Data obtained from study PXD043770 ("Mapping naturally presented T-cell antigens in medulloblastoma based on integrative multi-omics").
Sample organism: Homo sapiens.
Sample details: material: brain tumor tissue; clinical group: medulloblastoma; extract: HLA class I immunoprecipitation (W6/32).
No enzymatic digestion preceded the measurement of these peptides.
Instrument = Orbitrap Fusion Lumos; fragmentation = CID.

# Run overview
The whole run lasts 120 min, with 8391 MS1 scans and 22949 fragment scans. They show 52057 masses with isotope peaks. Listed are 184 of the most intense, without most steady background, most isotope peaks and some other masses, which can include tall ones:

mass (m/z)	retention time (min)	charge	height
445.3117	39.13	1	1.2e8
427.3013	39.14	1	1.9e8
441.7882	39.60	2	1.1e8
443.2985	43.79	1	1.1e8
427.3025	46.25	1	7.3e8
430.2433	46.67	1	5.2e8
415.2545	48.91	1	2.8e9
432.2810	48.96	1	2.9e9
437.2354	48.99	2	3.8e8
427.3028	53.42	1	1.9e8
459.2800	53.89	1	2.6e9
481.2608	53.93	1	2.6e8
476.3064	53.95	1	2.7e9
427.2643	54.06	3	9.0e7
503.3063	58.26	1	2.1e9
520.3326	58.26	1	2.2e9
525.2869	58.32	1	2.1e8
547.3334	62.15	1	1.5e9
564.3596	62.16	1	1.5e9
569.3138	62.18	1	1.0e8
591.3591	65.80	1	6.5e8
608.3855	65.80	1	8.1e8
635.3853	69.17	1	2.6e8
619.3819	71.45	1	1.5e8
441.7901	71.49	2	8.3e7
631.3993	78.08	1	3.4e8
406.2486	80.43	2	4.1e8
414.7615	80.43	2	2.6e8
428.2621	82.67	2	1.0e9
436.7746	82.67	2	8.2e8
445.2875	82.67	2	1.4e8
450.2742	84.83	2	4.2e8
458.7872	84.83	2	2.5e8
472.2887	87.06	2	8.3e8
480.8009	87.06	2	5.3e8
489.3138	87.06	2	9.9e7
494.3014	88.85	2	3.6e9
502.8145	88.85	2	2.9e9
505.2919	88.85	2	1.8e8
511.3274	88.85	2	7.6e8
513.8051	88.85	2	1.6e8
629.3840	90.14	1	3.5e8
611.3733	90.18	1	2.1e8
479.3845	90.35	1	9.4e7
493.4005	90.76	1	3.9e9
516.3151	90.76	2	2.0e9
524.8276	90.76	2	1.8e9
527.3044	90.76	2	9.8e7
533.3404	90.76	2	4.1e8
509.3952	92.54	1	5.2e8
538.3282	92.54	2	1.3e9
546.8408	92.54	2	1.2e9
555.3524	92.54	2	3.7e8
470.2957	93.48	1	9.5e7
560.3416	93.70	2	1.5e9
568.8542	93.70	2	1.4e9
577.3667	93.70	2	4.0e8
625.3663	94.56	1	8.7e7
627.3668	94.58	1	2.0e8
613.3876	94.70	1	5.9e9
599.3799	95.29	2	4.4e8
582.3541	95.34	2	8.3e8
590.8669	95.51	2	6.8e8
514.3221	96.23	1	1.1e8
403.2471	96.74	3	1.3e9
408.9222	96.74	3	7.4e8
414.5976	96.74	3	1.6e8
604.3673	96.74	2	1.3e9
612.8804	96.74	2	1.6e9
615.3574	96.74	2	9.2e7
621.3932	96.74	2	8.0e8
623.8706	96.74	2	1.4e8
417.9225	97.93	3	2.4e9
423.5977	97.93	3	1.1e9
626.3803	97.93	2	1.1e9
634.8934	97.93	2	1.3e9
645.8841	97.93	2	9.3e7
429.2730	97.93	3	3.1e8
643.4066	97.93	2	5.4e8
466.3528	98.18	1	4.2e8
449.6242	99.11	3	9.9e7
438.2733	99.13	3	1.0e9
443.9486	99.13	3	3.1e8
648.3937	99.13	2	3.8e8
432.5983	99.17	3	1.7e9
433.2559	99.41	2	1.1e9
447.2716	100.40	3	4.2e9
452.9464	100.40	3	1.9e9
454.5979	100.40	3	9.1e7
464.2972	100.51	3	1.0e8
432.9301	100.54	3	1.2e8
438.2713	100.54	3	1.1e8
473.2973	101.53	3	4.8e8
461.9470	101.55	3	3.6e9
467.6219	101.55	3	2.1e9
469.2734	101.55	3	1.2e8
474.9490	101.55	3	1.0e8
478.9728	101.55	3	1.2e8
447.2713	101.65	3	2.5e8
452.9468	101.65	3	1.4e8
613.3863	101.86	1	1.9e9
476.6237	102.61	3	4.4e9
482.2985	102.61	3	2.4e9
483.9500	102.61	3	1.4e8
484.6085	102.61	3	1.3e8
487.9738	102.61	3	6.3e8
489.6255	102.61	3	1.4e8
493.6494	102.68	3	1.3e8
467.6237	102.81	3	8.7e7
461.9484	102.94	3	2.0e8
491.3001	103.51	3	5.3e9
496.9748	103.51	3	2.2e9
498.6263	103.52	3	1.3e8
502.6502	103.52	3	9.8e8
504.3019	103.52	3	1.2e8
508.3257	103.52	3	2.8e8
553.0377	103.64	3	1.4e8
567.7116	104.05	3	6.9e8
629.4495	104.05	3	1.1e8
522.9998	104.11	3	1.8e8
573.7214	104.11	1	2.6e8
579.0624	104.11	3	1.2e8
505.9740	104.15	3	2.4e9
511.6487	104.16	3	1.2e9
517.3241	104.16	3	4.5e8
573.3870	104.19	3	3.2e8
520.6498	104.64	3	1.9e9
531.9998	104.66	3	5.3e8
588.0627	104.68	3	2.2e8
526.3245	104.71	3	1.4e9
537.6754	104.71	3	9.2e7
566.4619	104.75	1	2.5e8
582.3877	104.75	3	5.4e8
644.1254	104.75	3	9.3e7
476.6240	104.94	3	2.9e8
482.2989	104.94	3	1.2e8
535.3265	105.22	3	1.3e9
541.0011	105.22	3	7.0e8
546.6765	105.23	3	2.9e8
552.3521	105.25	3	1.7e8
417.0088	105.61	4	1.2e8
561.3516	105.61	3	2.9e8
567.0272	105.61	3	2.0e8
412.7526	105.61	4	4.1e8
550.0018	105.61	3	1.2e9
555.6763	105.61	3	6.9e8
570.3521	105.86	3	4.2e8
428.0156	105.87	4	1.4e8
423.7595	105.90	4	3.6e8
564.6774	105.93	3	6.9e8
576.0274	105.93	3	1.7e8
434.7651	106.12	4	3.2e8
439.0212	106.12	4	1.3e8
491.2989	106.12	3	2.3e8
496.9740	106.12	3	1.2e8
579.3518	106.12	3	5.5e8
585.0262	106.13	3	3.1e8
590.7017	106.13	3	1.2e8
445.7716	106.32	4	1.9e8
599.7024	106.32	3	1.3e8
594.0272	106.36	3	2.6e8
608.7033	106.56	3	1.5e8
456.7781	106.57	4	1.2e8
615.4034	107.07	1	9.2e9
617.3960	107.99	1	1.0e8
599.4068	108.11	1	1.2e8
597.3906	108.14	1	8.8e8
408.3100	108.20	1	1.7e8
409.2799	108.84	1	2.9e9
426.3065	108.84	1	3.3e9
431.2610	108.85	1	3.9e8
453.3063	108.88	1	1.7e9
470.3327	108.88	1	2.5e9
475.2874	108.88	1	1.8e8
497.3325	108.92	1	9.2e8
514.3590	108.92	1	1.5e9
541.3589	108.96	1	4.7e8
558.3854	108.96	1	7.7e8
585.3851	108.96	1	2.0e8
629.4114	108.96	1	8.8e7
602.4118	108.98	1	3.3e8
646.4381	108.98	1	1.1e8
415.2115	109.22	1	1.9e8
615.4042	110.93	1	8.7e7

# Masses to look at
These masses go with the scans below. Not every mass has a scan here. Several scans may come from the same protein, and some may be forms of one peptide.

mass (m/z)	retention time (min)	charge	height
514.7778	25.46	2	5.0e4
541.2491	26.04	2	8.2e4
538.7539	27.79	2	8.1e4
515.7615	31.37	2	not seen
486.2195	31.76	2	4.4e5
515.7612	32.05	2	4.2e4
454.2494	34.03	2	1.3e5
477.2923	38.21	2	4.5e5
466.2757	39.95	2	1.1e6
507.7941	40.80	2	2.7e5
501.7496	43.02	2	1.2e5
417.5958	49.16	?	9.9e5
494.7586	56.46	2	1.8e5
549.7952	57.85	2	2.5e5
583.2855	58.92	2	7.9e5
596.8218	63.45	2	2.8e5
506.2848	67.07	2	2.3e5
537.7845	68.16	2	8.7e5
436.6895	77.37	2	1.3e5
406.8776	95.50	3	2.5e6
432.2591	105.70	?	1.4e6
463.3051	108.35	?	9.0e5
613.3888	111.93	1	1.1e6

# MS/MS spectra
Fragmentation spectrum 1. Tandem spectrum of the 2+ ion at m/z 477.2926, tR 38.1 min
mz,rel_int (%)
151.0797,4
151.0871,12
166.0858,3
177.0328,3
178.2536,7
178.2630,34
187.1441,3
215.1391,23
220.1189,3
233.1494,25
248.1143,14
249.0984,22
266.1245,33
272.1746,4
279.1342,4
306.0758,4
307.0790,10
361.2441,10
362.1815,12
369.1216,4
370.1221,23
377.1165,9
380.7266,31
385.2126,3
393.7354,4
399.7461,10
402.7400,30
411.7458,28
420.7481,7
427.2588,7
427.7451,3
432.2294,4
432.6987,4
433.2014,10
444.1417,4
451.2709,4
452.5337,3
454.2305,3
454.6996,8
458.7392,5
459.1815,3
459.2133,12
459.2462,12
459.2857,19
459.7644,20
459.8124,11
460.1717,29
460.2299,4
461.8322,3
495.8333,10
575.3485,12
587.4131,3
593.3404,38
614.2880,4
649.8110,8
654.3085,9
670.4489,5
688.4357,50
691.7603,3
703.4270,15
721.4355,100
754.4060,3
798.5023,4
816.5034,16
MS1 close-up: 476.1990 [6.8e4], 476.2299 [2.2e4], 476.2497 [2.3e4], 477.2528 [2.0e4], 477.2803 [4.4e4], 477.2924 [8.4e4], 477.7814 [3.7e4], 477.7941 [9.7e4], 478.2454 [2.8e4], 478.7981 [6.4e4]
Candidates, best first:
1) HQTLLKTL 0.99
Protein: Purine nucleoside phosphorylase LACC1 (LACC1, Q8IV20)
Ions assigned: 233.1494 y2, 361.2441 y3, 587.4131 y5, 266.1245 b2, 593.3404 b5, 721.4355 b6, 411.7458 b7^2, 215.1391 y2-H2O, 670.4489 y6-H2O, 798.5023 y7-H2O, 248.1143 b2-H2O, 249.0984 b2-NH3, 703.4270 b6-H2O, 402.7400 b7-H2O^2

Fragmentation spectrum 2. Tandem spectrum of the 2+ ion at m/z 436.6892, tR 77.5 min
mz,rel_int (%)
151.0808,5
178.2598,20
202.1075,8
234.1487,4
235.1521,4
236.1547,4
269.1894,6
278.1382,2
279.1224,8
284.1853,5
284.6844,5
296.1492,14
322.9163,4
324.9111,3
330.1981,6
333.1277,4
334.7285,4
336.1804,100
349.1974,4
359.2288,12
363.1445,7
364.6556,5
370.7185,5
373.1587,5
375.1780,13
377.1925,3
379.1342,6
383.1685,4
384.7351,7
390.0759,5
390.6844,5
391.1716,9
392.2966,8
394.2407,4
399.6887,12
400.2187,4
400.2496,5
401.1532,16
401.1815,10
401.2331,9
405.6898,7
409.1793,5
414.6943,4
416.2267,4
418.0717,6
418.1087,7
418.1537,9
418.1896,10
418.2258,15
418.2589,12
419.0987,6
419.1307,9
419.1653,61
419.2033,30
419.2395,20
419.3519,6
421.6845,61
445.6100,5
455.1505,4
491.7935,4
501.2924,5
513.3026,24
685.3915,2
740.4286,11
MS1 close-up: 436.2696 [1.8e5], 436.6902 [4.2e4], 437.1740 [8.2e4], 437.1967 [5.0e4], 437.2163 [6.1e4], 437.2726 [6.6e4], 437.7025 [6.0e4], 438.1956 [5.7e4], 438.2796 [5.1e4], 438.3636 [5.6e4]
Candidates, best first: unknown

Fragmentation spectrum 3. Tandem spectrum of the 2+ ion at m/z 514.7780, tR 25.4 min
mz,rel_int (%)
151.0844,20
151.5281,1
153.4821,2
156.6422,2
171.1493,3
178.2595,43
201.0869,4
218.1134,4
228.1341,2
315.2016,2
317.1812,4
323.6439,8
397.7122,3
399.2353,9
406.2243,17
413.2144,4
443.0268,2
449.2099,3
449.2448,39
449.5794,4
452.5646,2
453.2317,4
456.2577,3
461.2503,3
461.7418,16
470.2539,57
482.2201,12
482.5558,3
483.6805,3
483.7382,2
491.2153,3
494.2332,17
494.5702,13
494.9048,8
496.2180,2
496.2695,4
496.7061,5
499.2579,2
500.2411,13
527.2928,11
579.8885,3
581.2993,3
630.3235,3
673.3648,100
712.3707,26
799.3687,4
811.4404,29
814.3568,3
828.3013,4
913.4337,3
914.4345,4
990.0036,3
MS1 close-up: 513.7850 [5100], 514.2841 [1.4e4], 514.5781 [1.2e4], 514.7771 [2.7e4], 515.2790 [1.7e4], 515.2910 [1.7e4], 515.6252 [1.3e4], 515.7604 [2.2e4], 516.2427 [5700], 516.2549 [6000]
Candidates, best first:
1) REIQGQVQA 0.99
Protein: N-acetyltransferase ESCO1 (ESCO1, Q5FWF5)
Ions assigned: 218.1134 y2, 317.1812 y3, 630.3235 y6, 399.2353 b3, 527.2928 b4, 712.3707 b6, 811.4404 b7, 406.2243 b7^2, 470.2539 b8^2, 201.0869 y2-NH3, 397.7122 b7-NH3^2, 461.2503 b8-H2O^2, 461.7418 b8-NH3^2, 413.2144 int. QGQV

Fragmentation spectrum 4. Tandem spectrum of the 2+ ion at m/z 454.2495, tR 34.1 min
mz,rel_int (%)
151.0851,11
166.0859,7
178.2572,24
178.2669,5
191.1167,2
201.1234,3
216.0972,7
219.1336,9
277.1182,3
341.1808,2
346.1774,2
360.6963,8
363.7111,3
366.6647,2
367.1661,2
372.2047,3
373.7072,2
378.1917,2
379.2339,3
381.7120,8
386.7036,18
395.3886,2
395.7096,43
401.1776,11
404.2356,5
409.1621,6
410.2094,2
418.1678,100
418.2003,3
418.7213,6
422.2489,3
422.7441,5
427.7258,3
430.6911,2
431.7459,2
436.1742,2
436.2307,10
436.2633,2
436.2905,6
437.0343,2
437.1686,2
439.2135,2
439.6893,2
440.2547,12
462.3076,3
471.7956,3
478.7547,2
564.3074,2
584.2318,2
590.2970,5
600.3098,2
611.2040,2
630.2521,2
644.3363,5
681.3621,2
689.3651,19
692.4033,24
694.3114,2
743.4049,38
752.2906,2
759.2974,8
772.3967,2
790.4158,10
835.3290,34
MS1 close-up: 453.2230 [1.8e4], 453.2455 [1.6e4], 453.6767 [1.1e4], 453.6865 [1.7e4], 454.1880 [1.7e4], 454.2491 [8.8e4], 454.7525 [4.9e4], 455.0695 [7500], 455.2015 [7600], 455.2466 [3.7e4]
Candidates, best first:
1) SQKVM(+15.99)VTV 0.99
Protein: 3'-5' exoribonuclease HELZ2 (HELZ2, Q9BYK8)
Ions assigned: 219.1336 y2, 564.3074 y5, 692.4033 y6, 216.0972 b2, 590.2970 b5, 689.3651 b6, 790.4158 b7, 395.7096 b7^2, 201.1234 y2-H2O, 772.3967 b7-H2O, 386.7036 b7-H2O^2, 422.2489 parent-CH4SO^2, 346.1774 int. VM(+15.99)V

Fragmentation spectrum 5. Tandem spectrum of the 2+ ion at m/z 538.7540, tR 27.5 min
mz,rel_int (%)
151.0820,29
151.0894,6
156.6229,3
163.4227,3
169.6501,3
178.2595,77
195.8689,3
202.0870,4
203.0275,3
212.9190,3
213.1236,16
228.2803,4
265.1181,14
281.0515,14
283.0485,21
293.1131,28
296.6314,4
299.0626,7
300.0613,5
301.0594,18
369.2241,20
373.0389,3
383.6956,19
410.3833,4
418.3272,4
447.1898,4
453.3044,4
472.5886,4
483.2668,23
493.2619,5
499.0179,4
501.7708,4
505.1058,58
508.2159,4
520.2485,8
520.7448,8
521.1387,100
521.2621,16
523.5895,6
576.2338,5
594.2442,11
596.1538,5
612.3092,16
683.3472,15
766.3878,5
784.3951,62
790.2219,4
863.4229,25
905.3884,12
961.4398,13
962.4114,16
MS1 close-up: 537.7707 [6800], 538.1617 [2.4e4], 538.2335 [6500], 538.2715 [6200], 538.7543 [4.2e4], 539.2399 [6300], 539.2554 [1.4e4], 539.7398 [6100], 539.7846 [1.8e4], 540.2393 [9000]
Candidates, best first:
1) YETAENPRP 0.99
Protein: Reticulon-1 (RTN1, Q16799)
Ions assigned: 369.2241 y3, 483.2668 y4, 612.3092 y5, 683.3472 y6, 784.3951 y7, 293.1131 b2, 594.2442 b5, 961.4398 b8, 766.3878 y7-H2O, 383.6956 y7-H2O^2, 447.1898 b4-H2O, 576.2338 b5-H2O, 265.1181 a2

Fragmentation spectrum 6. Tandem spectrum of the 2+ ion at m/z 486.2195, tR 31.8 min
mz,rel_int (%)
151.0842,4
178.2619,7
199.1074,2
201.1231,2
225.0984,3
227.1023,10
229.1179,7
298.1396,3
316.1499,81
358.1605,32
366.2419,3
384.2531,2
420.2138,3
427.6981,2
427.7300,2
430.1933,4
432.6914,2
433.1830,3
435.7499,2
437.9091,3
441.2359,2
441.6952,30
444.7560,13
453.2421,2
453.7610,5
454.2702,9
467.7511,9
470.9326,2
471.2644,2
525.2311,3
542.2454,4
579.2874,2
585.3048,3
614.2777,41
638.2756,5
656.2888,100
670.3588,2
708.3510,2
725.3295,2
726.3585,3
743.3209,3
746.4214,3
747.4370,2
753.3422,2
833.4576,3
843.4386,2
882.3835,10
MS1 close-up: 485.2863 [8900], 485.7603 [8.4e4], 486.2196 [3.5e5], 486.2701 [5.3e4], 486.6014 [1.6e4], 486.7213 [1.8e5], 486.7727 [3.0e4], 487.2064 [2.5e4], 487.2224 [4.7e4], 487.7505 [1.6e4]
Candidates, best first:
1) VEEPSNPEA 0.99
Protein: Phosphatidylinositol 3,4,5-trisphosphate 3-phosphatase and dual-specificity protein phosphatase PTEN (PTEN, P60484)
Ions assigned: 316.1499 y3, 430.1933 y4, 614.2777 y6, 743.3209 y7, 229.1179 b2, 358.1605 b3, 542.2454 b5, 656.2888 b6, 753.3422 b7, 882.3835 b8, 298.1396 y3-H2O, 638.2756 b6-H2O, 201.1231 a2, 199.1074 int. EP-CO, 227.1023 int. EP, 525.2311 int. PSNPE

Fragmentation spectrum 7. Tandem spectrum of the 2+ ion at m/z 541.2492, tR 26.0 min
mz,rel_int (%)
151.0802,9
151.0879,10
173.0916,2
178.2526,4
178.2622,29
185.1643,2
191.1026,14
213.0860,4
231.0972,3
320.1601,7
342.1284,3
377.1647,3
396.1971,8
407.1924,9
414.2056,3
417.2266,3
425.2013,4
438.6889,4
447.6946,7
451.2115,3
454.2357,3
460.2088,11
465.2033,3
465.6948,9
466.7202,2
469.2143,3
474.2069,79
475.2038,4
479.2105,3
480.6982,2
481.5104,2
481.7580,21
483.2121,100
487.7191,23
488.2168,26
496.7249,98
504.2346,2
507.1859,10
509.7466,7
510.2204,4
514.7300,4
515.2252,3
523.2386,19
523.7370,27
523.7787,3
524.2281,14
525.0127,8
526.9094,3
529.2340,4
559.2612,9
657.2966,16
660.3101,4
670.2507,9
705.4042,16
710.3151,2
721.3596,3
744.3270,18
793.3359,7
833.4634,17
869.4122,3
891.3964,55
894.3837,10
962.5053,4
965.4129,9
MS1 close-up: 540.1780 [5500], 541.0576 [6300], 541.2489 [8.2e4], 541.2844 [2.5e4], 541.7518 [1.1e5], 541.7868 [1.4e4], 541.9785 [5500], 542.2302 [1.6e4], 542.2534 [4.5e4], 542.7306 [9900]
Candidates, best first:
1) REQDQSFTA 0.99
Protein: Inhibitor of nuclear factor kappa-B kinase subunit beta (IKBKB, O14920)
Ions assigned: 191.1026 y2, 425.2013 y4, 414.2056 b3, 529.2340 b4, 657.2966 b5, 744.3270 b6, 891.3964 b7, 496.7249 b8^2, 173.0916 y2-H2O, 320.1601 y3-H2O, 407.1924 y4-H2O, 396.1971 b3-H2O, 487.7191 b8-H2O^2, 488.2168 b8-NH3^2

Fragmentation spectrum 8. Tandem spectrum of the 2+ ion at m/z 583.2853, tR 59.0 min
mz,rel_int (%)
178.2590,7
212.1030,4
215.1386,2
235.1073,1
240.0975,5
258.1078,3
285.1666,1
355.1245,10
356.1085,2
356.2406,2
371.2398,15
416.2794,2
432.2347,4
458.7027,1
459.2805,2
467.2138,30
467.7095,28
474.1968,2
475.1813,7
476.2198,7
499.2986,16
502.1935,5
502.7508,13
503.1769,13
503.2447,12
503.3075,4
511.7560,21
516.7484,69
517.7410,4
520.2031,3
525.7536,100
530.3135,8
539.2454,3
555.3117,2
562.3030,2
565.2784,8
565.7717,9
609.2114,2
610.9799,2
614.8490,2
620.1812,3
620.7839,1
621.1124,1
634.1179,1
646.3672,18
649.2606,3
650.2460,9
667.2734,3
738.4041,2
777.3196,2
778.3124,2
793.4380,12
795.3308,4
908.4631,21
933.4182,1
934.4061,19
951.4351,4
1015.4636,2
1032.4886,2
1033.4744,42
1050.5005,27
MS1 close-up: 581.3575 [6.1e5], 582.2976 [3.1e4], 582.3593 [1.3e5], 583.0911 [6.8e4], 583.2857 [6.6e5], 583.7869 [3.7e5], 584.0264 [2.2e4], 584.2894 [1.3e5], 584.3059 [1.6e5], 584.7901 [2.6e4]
Candidates, best first:
1) QEDFFQRVP 0.99
Protein: GA-binding protein alpha chain (GABPA, Q06546)
Ions assigned: 215.1386 y2, 371.2398 y3, 499.2986 y4, 646.3672 y5, 793.4380 y6, 908.4631 y7, 258.1078 b2, 520.2031 b4, 667.2734 b5, 795.3308 b6, 951.4351 b7, 476.2198 b7^2, 1050.5005 b8, 525.7536 b8^2, 240.0975 b2-H2O, 355.1245 b3-H2O, 356.1085 b3-NH3, 502.1935 b4-H2O, 503.1769 b4-NH3, 649.2606 b5-H2O, 650.2460 b5-NH3, 777.3196 b6-H2O, 933.4182 b7-H2O, 934.4061 b7-NH3, 467.2138 b7-H2O^2, 467.7095 b7-NH3^2, 1032.4886 b8-H2O, 1033.4744 b8-NH3, 516.7484 b8-H2O^2, 285.1666 int. QR, 432.2347 int. FQR

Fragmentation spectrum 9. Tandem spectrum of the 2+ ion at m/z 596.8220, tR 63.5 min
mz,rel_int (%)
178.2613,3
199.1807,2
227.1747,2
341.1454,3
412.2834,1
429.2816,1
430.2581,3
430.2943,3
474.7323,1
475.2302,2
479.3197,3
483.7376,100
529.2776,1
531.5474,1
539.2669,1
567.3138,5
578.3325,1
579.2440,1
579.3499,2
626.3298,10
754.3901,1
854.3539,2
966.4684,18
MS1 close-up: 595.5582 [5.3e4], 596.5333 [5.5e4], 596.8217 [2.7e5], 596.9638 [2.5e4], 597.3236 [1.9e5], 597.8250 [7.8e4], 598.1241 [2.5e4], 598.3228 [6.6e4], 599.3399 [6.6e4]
Candidates, best first:
1) LLPDQPPYHL 0.90
Protein: Ubiquitin/ISG15-conjugating enzyme E2 L6 (UBE2L6, O14933)
Ions assigned: 529.2776 y4, 626.3298 y5, 754.3901 y6, 966.4684 y8, 483.7376 y8^2, 227.1747 b2, 567.3138 b5, 474.7323 y8-H2O^2, 199.1807 a2, 341.1454 int. PDQ

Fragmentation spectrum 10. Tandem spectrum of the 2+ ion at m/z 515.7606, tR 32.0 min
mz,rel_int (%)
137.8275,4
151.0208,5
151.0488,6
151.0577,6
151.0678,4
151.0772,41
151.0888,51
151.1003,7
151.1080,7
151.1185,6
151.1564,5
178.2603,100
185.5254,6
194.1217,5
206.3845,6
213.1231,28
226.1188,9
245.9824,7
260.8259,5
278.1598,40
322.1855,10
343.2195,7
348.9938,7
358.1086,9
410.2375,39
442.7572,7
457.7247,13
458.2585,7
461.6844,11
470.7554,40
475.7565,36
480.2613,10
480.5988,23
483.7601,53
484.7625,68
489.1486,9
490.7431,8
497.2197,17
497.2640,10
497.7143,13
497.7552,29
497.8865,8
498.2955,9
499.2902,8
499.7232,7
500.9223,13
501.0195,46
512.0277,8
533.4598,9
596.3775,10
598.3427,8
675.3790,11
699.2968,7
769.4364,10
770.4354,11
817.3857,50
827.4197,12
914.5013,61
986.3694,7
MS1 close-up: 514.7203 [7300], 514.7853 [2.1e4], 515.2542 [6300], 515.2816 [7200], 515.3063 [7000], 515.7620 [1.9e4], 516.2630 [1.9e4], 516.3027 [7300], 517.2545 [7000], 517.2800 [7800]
Candidates, best first: no confident match

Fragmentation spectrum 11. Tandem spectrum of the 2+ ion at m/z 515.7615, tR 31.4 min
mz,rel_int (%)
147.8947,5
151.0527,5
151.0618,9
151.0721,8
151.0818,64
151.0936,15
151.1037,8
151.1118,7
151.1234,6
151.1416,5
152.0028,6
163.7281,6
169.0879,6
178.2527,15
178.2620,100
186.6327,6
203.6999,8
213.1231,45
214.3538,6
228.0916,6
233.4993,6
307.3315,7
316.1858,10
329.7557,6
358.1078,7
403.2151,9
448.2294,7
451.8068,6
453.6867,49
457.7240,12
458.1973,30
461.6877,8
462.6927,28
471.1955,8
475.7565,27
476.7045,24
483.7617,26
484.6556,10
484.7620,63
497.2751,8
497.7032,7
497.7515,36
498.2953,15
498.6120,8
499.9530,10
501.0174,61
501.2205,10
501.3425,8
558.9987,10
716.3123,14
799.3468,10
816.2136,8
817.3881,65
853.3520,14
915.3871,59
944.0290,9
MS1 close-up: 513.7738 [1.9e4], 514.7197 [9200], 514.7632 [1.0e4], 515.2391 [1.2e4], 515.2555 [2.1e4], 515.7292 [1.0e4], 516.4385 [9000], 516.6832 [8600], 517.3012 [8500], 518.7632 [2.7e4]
Candidates, best first: none found

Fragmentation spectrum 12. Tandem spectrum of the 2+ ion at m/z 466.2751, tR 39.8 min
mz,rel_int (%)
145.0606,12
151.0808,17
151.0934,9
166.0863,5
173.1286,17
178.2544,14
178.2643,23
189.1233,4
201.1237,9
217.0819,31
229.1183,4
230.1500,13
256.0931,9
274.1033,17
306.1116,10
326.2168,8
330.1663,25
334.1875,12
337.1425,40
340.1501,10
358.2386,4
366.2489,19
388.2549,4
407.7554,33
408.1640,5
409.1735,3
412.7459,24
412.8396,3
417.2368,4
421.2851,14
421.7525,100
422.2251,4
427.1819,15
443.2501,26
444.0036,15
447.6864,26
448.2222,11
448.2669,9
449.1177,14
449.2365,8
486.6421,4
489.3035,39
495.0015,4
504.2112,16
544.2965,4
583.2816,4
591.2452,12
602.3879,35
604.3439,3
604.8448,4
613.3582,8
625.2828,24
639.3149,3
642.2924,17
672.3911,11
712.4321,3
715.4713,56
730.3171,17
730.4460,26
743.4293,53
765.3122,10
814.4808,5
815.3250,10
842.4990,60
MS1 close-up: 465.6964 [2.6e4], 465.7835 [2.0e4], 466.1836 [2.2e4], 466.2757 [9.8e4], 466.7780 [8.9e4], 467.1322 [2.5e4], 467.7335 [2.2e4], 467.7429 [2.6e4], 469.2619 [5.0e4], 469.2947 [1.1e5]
Candidates, best first:
1) SELITKAVA 0.99
Protein: Histone H1.4 (H1-4, P10412) (or a close relative)
Ions assigned: 189.1233 y2, 388.2549 y4, 489.3035 y5, 602.3879 y6, 715.4713 y7, 358.2386 y7^2, 217.0819 b2, 330.1663 b3, 443.2501 b4, 544.2965 b5, 672.3911 b6, 743.4293 b7, 842.4990 b8, 421.7525 b8^2, 412.7459 b8-H2O^2, 230.1500 int. TK

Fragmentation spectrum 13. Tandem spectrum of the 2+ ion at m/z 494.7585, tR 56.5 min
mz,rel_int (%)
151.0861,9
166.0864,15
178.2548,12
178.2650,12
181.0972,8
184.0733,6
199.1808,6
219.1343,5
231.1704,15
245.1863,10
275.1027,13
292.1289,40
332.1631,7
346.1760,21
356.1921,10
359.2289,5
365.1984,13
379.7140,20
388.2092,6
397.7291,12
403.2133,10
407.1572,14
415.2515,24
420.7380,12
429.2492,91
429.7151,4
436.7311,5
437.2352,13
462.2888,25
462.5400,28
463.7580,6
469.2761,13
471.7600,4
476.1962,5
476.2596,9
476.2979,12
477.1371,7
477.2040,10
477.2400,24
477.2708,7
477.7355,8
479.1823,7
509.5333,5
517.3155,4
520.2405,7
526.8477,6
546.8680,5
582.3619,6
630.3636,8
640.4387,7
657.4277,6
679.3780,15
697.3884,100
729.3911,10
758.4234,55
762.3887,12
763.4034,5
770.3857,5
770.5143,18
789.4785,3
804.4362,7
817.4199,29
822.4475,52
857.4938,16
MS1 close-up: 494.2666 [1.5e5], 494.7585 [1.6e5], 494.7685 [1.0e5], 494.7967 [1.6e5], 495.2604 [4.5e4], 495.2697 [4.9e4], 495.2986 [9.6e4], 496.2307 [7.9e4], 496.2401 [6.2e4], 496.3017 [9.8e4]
Candidates, best first:
1) YQDIIHSI 0.99
Protein: Tyrosine-protein kinase BAZ1B (BAZ1B, Q9UIG0)
Ions assigned: 219.1343 y2, 356.1921 y3, 469.2761 y4, 582.3619 y5, 697.3884 y6, 292.1289 b2, 407.1572 b3, 520.2405 b4, 770.3857 b6, 679.3780 y6-H2O, 275.1027 b2-NH3
Likely co-fragmented peptide: AM(+15.99)IKGLQVL, charge 2, m/z 494.80; its peaks: 231.1704 y2, 332.1631 b3, 359.2289 y3, 630.3636 b6, 657.4277 y6, 758.4234 b7, 770.5143 y7, 857.4938 b8

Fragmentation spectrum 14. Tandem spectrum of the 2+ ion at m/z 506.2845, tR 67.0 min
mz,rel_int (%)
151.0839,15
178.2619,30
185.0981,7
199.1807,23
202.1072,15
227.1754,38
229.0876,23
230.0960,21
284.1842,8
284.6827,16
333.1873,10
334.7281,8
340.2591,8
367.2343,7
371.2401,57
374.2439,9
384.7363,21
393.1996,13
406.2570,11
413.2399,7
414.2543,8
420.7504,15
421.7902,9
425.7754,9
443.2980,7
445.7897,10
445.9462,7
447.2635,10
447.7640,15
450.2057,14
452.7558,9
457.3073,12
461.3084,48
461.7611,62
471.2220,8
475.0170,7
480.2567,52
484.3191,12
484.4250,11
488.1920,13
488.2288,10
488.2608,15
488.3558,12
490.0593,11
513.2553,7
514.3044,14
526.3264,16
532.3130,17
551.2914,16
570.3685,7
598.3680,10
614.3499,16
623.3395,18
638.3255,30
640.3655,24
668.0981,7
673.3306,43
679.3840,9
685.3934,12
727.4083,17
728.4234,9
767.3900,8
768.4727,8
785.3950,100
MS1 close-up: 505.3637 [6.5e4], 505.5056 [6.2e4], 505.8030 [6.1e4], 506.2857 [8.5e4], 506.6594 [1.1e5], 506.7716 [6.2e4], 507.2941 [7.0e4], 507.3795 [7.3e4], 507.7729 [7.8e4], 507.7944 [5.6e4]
Candidates, best first:
1) LLFSAFSRA 0.99
Protein: Dol-P-Glc:Glc(2)Man(9)GlcNAc(2)-PP-Dol alpha-1,2-glucosyltransferase (ALG10, Q5BKT4) (or a close relative)
Ions assigned: 333.1873 y3, 480.2567 y4, 551.2914 y5, 638.3255 y6, 785.3950 y7, 393.1996 y7^2, 227.1754 b2, 374.2439 b3, 532.3130 b5, 679.3840 b6, 461.7611 b8^2, 767.3900 y7-H2O, 514.3044 b5-H2O, 452.7558 b8-H2O^2, 199.1807 a2

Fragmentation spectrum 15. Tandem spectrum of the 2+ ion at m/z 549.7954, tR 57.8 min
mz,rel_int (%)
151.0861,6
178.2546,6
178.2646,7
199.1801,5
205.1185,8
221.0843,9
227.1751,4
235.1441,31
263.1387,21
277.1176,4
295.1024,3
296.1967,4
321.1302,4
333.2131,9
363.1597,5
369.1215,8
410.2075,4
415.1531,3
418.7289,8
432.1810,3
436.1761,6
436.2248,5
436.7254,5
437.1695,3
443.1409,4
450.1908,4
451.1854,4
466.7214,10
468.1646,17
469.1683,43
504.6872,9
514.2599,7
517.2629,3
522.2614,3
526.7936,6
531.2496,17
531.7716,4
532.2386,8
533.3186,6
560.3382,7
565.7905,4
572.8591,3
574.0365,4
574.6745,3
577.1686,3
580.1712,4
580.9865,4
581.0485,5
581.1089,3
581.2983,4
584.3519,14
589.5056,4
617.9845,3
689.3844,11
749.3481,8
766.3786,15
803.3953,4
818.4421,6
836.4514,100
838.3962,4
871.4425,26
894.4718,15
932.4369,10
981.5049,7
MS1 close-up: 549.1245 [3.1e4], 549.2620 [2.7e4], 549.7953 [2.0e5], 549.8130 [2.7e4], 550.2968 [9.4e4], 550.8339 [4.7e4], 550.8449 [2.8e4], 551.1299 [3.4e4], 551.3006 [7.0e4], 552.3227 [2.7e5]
Candidates, best first:
1) YVFENIKSV 0.99
Protein: Anion exchange transporter (SLC26A7, Q8TE54)
Ions assigned: 205.1185 y2, 333.2131 y3, 560.3382 y5, 689.3844 y6, 836.4514 y7, 418.7289 y7^2, 263.1387 b2, 410.2075 b3, 766.3786 b6, 894.4718 b7, 981.5049 b8, 818.4421 y7-H2O, 749.3481 b6-NH3, 235.1441 a2, 277.1176 int. FE

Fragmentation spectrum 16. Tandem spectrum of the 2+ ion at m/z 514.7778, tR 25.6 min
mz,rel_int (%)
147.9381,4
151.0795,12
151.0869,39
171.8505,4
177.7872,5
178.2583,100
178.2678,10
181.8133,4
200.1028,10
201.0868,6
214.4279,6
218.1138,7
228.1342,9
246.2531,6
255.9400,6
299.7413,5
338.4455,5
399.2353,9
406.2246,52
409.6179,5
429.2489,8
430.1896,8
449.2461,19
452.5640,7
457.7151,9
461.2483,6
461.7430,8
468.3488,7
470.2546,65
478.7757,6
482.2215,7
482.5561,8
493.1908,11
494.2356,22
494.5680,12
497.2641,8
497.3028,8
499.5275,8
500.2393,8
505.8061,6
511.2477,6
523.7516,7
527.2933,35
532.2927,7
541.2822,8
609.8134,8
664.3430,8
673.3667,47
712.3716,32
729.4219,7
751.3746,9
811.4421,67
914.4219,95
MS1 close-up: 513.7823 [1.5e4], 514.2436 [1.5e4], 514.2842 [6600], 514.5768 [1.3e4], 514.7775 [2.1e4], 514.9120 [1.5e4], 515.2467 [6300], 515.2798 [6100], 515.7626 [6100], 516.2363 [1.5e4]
The same precursor as scan 3 and at about the same time. Shared peaks include that scan's b3, b4, b6, b7, b7^2, b8^2 and y2.
Candidates, best first:
1) REIQGQVQA 0.98
Protein: N-acetyltransferase ESCO1 (ESCO1, Q5FWF5)
Ions assigned: 218.1138 y2, 399.2353 b3, 527.2933 b4, 712.3716 b6, 811.4421 b7, 406.2246 b7^2, 470.2546 b8^2, 200.1028 y2-H2O, 201.0868 y2-NH3, 461.2483 b8-H2O^2, 461.7430 b8-NH3^2

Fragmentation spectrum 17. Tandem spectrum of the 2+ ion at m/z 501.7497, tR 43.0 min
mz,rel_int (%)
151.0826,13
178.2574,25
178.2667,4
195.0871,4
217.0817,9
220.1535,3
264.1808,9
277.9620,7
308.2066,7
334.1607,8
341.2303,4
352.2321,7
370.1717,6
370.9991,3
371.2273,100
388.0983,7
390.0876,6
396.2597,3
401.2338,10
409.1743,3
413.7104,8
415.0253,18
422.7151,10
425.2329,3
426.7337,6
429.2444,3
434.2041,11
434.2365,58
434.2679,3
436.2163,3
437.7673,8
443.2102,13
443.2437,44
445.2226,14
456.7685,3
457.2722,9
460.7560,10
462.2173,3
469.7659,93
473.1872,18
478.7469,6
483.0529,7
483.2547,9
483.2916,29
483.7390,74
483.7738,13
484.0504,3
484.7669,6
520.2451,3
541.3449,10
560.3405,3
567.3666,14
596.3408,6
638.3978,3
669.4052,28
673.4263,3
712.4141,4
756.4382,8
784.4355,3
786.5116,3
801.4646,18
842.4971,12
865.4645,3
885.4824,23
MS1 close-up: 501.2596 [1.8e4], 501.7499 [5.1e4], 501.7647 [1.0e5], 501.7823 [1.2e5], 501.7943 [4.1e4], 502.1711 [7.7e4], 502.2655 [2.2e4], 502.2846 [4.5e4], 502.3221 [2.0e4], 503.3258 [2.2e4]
Candidates, best first:
1) GTTM(+15.99)IIDHV 0.65
2) GTTM(+15.99)ILDHV 0.25
Protein: Dihydropyrimidinase-related protein 2 (DPYSL2, Q16555) (or a close relative)
Ions assigned (best match): 370.1717 y3, 483.2547 y4, 596.3408 y5, 422.7151 y7^2, 520.2451 b5, 443.2102 b8^2, 413.7104 y7-H2O^2, 434.2041 b8-H2O^2

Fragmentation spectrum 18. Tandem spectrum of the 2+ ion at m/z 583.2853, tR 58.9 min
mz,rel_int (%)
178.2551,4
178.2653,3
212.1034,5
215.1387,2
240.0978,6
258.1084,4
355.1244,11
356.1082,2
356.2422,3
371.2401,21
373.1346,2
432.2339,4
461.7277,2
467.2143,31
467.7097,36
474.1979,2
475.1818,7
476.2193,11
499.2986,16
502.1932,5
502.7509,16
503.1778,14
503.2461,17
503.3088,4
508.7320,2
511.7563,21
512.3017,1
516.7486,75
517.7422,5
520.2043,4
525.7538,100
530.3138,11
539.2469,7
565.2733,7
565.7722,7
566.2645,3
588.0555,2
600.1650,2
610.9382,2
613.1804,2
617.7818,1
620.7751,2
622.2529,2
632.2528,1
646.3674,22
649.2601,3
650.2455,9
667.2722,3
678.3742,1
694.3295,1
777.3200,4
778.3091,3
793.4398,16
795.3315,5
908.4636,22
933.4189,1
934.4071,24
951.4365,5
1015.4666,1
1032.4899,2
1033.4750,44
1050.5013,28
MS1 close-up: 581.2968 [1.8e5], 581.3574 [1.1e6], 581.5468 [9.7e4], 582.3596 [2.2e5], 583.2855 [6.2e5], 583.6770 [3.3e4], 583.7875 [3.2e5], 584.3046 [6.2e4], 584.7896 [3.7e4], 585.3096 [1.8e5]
Same precursor as scan 8 and at about the same time. The peaks in common include scan 8's b8, b8^2, y2, y3, y4, y5, y6 and y7.
Candidates, best first:
1) QEDFFQRVP 0.99
Protein: GA-binding protein alpha chain (GABPA, Q06546)
Ions assigned: 215.1387 y2, 371.2401 y3, 499.2986 y4, 646.3674 y5, 793.4398 y6, 908.4636 y7, 258.1084 b2, 373.1346 b3, 520.2043 b4, 667.2722 b5, 795.3315 b6, 951.4365 b7, 476.2193 b7^2, 1050.5013 b8, 525.7538 b8^2, 240.0978 b2-H2O, 355.1244 b3-H2O, 356.1082 b3-NH3, 502.1932 b4-H2O, 503.1778 b4-NH3, 649.2601 b5-H2O, 650.2455 b5-NH3, 777.3200 b6-H2O, 778.3091 b6-NH3, 933.4189 b7-H2O, 934.4071 b7-NH3, 467.2143 b7-H2O^2, 467.7097 b7-NH3^2, 1032.4899 b8-H2O, 1033.4750 b8-NH3, 516.7486 b8-H2O^2, 432.2339 int. FQR

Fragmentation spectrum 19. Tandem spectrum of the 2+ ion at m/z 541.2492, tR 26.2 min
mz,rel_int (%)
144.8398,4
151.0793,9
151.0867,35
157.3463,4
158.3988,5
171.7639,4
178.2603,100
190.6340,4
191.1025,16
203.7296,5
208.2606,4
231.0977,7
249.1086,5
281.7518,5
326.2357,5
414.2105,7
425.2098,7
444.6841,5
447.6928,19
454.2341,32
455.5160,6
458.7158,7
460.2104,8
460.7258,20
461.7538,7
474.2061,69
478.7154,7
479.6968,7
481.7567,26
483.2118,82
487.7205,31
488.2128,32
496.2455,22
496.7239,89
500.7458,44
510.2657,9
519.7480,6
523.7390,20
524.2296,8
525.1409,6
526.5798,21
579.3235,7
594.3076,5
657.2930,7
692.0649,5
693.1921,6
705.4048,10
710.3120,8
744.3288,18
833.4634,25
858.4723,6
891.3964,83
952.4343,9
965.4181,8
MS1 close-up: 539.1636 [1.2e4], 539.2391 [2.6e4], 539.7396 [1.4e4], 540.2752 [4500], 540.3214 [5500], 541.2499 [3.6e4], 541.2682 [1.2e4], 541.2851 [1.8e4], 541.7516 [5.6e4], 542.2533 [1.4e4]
The same precursor as scan 7 and at about the same time. Shared peaks include scan 7's b3, b5, b6, b7, b8^2 and y2.
Candidates, best first:
1) REQDQSFTA 0.98
Protein: Inhibitor of nuclear factor kappa-B kinase subunit beta (IKBKB, O14920)
Ions assigned: 191.1025 y2, 414.2105 b3, 657.2930 b5, 744.3288 b6, 891.3964 b7, 496.7239 b8^2, 487.7205 b8-H2O^2, 488.2128 b8-NH3^2

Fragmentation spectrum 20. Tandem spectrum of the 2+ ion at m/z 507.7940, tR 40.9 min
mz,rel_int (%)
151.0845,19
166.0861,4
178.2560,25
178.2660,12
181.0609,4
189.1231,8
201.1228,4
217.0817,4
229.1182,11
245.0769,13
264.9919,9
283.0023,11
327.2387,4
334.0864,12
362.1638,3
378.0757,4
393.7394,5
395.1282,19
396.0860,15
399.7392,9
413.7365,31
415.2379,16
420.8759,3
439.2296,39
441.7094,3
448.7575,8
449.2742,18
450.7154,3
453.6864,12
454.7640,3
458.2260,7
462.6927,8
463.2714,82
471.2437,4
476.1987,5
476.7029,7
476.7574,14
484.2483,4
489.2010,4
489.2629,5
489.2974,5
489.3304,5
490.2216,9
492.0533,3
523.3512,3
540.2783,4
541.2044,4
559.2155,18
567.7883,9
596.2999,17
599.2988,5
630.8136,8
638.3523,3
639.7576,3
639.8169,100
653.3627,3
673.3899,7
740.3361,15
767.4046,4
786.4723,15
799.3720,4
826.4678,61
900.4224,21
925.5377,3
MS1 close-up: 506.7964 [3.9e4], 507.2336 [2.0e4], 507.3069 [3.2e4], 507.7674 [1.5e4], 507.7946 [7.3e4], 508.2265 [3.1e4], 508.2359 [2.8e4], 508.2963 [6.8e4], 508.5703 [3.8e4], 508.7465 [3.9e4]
Candidates, best first:
1) VEIEQKVVA 0.99
Protein: Nesprin-1 (SYNE1, Q8NF91)
Ions assigned: 189.1231 y2, 673.3899 y6, 786.4723 y7, 393.7394 y7^2, 229.1182 b2, 471.2437 b4, 599.2988 b5, 826.4678 b7, 413.7365 b7^2, 925.5377 b8, 463.2714 b8^2, 201.1228 a2, 327.2387 int. KVV

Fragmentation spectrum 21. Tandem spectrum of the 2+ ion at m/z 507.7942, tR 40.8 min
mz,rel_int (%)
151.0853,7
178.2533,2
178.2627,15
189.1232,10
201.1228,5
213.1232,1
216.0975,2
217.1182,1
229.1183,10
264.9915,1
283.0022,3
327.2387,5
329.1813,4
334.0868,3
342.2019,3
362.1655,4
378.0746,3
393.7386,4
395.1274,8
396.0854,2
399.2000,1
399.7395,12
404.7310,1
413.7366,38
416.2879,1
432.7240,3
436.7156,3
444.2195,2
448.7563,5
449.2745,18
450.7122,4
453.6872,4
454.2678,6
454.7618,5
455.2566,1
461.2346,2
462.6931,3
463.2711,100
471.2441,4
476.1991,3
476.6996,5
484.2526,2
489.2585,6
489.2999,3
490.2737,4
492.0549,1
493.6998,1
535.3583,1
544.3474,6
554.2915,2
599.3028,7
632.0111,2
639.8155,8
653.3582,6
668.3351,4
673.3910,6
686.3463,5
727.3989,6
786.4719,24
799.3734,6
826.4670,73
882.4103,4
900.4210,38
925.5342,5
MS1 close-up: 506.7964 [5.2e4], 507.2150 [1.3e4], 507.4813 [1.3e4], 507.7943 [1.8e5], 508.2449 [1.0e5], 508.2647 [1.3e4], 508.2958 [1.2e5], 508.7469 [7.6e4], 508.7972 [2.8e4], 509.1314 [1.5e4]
Same precursor as scan 20 and at about the same time. Shared peaks include scan 20's b7, b7^2, b8, b8^2, y2, y6, y7 and y7^2.
Candidates, best first:
1) VEIEQKVVA 0.99
Protein: Nesprin-1 (SYNE1, Q8NF91)
Ions assigned: 189.1232 y2, 416.2879 y4, 544.3474 y5, 673.3910 y6, 786.4719 y7, 393.7386 y7^2, 229.1183 b2, 342.2019 b3, 471.2441 b4, 599.3028 b5, 727.3989 b6, 826.4670 b7, 413.7366 b7^2, 925.5342 b8, 463.2711 b8^2, 404.7310 b7-H2O^2, 454.2678 b8-H2O^2, 454.7618 b8-NH3^2, 201.1228 a2, 327.2387 int. KVV

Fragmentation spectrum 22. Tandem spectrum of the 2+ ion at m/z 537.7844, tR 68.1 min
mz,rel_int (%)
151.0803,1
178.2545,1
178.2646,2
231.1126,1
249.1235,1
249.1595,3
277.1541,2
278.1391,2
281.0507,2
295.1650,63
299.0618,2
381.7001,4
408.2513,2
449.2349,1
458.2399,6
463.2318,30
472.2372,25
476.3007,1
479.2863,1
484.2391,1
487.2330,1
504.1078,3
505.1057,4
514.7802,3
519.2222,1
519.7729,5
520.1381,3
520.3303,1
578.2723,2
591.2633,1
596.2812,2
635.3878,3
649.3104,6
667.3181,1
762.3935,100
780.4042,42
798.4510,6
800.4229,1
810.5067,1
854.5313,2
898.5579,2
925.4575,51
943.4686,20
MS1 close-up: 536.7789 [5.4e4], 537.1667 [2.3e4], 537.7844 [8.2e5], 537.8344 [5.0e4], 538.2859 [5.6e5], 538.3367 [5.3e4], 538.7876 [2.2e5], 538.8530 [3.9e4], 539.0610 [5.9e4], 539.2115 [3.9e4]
Candidates, best first:
1) EFYRALYI 0.99
Protein: Caspase recruitment domain-containing protein 19 (CARD19, Q96LW7)
Ions assigned: 295.1650 y2, 408.2513 y3, 479.2863 y4, 635.3878 y5, 798.4510 y6, 596.2812 b4, 667.3181 b5, 780.4042 b6, 943.4686 b7, 472.2372 b7^2, 277.1541 y2-H2O, 578.2723 b4-H2O, 649.3104 b5-H2O, 762.3935 b6-H2O, 381.7001 b6-H2O^2, 925.4575 b7-H2O, 463.2318 b7-H2O^2, 249.1235 a2

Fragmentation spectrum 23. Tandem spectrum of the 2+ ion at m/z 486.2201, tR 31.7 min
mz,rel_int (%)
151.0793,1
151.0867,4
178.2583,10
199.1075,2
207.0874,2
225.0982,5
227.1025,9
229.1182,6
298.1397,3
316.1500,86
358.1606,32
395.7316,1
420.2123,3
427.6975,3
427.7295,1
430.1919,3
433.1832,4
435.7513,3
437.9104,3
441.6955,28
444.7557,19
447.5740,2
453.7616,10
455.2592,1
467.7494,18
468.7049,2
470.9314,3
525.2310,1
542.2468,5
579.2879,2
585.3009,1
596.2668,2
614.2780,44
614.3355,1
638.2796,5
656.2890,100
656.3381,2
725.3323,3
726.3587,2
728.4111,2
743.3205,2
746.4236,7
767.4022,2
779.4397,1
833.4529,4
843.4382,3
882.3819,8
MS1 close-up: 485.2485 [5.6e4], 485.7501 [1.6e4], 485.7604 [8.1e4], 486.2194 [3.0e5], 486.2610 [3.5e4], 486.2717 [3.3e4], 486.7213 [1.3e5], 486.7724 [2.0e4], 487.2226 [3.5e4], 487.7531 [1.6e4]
The same precursor as scan 6 and at about the same time. The peaks in common include scan 6's b3, b5, b6, b8, y3, y4, y6 and y7.
Candidates, best first:
1) VEEPSNPEA 0.99
Protein: Phosphatidylinositol 3,4,5-trisphosphate 3-phosphatase and dual-specificity protein phosphatase PTEN (PTEN, P60484)
Ions assigned: 316.1500 y3, 430.1919 y4, 614.2780 y6, 743.3205 y7, 229.1182 b2, 358.1606 b3, 542.2468 b5, 656.2890 b6, 882.3819 b8, 298.1397 y3-H2O, 596.2668 y6-H2O, 638.2796 b6-H2O, 199.1075 int. EP-CO, 227.1025 int. EP, 525.2310 int. PSNPE

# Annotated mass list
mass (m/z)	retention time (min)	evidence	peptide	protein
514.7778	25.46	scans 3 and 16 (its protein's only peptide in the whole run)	REIQGQVQA	ESCO1 (rests on one peptide)
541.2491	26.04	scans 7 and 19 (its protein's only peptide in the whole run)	REQDQSFTA	IKBKB (rests on one peptide)
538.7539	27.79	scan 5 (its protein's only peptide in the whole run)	YETAENPRP	RTN1 (rests on one peptide)
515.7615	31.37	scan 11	unknown	-
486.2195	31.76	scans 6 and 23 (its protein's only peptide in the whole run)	VEEPSNPEA	PTEN (rests on one peptide)
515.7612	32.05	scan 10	unknown	-
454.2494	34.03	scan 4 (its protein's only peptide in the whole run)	SQKVM(+15.99)VTV	HELZ2 (rests on one peptide)
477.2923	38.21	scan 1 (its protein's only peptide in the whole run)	HQTLLKTL	LACC1 (rests on one peptide)
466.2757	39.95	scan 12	SELITKAVA	H1-4 (or a close relative)
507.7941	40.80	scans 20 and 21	VEIEQKVVA	SYNE1
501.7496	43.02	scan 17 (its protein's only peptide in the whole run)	GTTM(+15.99)IIDHV (I or L uncertain)	DPYSL2 (or a close relative) (rests on one peptide)
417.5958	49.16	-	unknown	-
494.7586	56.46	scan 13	YQDIIHSI	BAZ1B
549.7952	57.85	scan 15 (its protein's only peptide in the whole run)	YVFENIKSV	SLC26A7 (rests on one peptide)
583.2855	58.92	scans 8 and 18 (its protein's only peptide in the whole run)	QEDFFQRVP	GABPA (rests on one peptide)
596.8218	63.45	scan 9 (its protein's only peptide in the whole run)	LLPDQPPYHL	UBE2L6 (rests on one peptide)
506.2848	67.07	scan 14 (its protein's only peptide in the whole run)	LLFSAFSRA	ALG10 (or a close relative) (rests on one peptide)
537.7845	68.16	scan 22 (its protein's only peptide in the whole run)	EFYRALYI	CARD19 (rests on one peptide)
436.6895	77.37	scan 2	unknown	-
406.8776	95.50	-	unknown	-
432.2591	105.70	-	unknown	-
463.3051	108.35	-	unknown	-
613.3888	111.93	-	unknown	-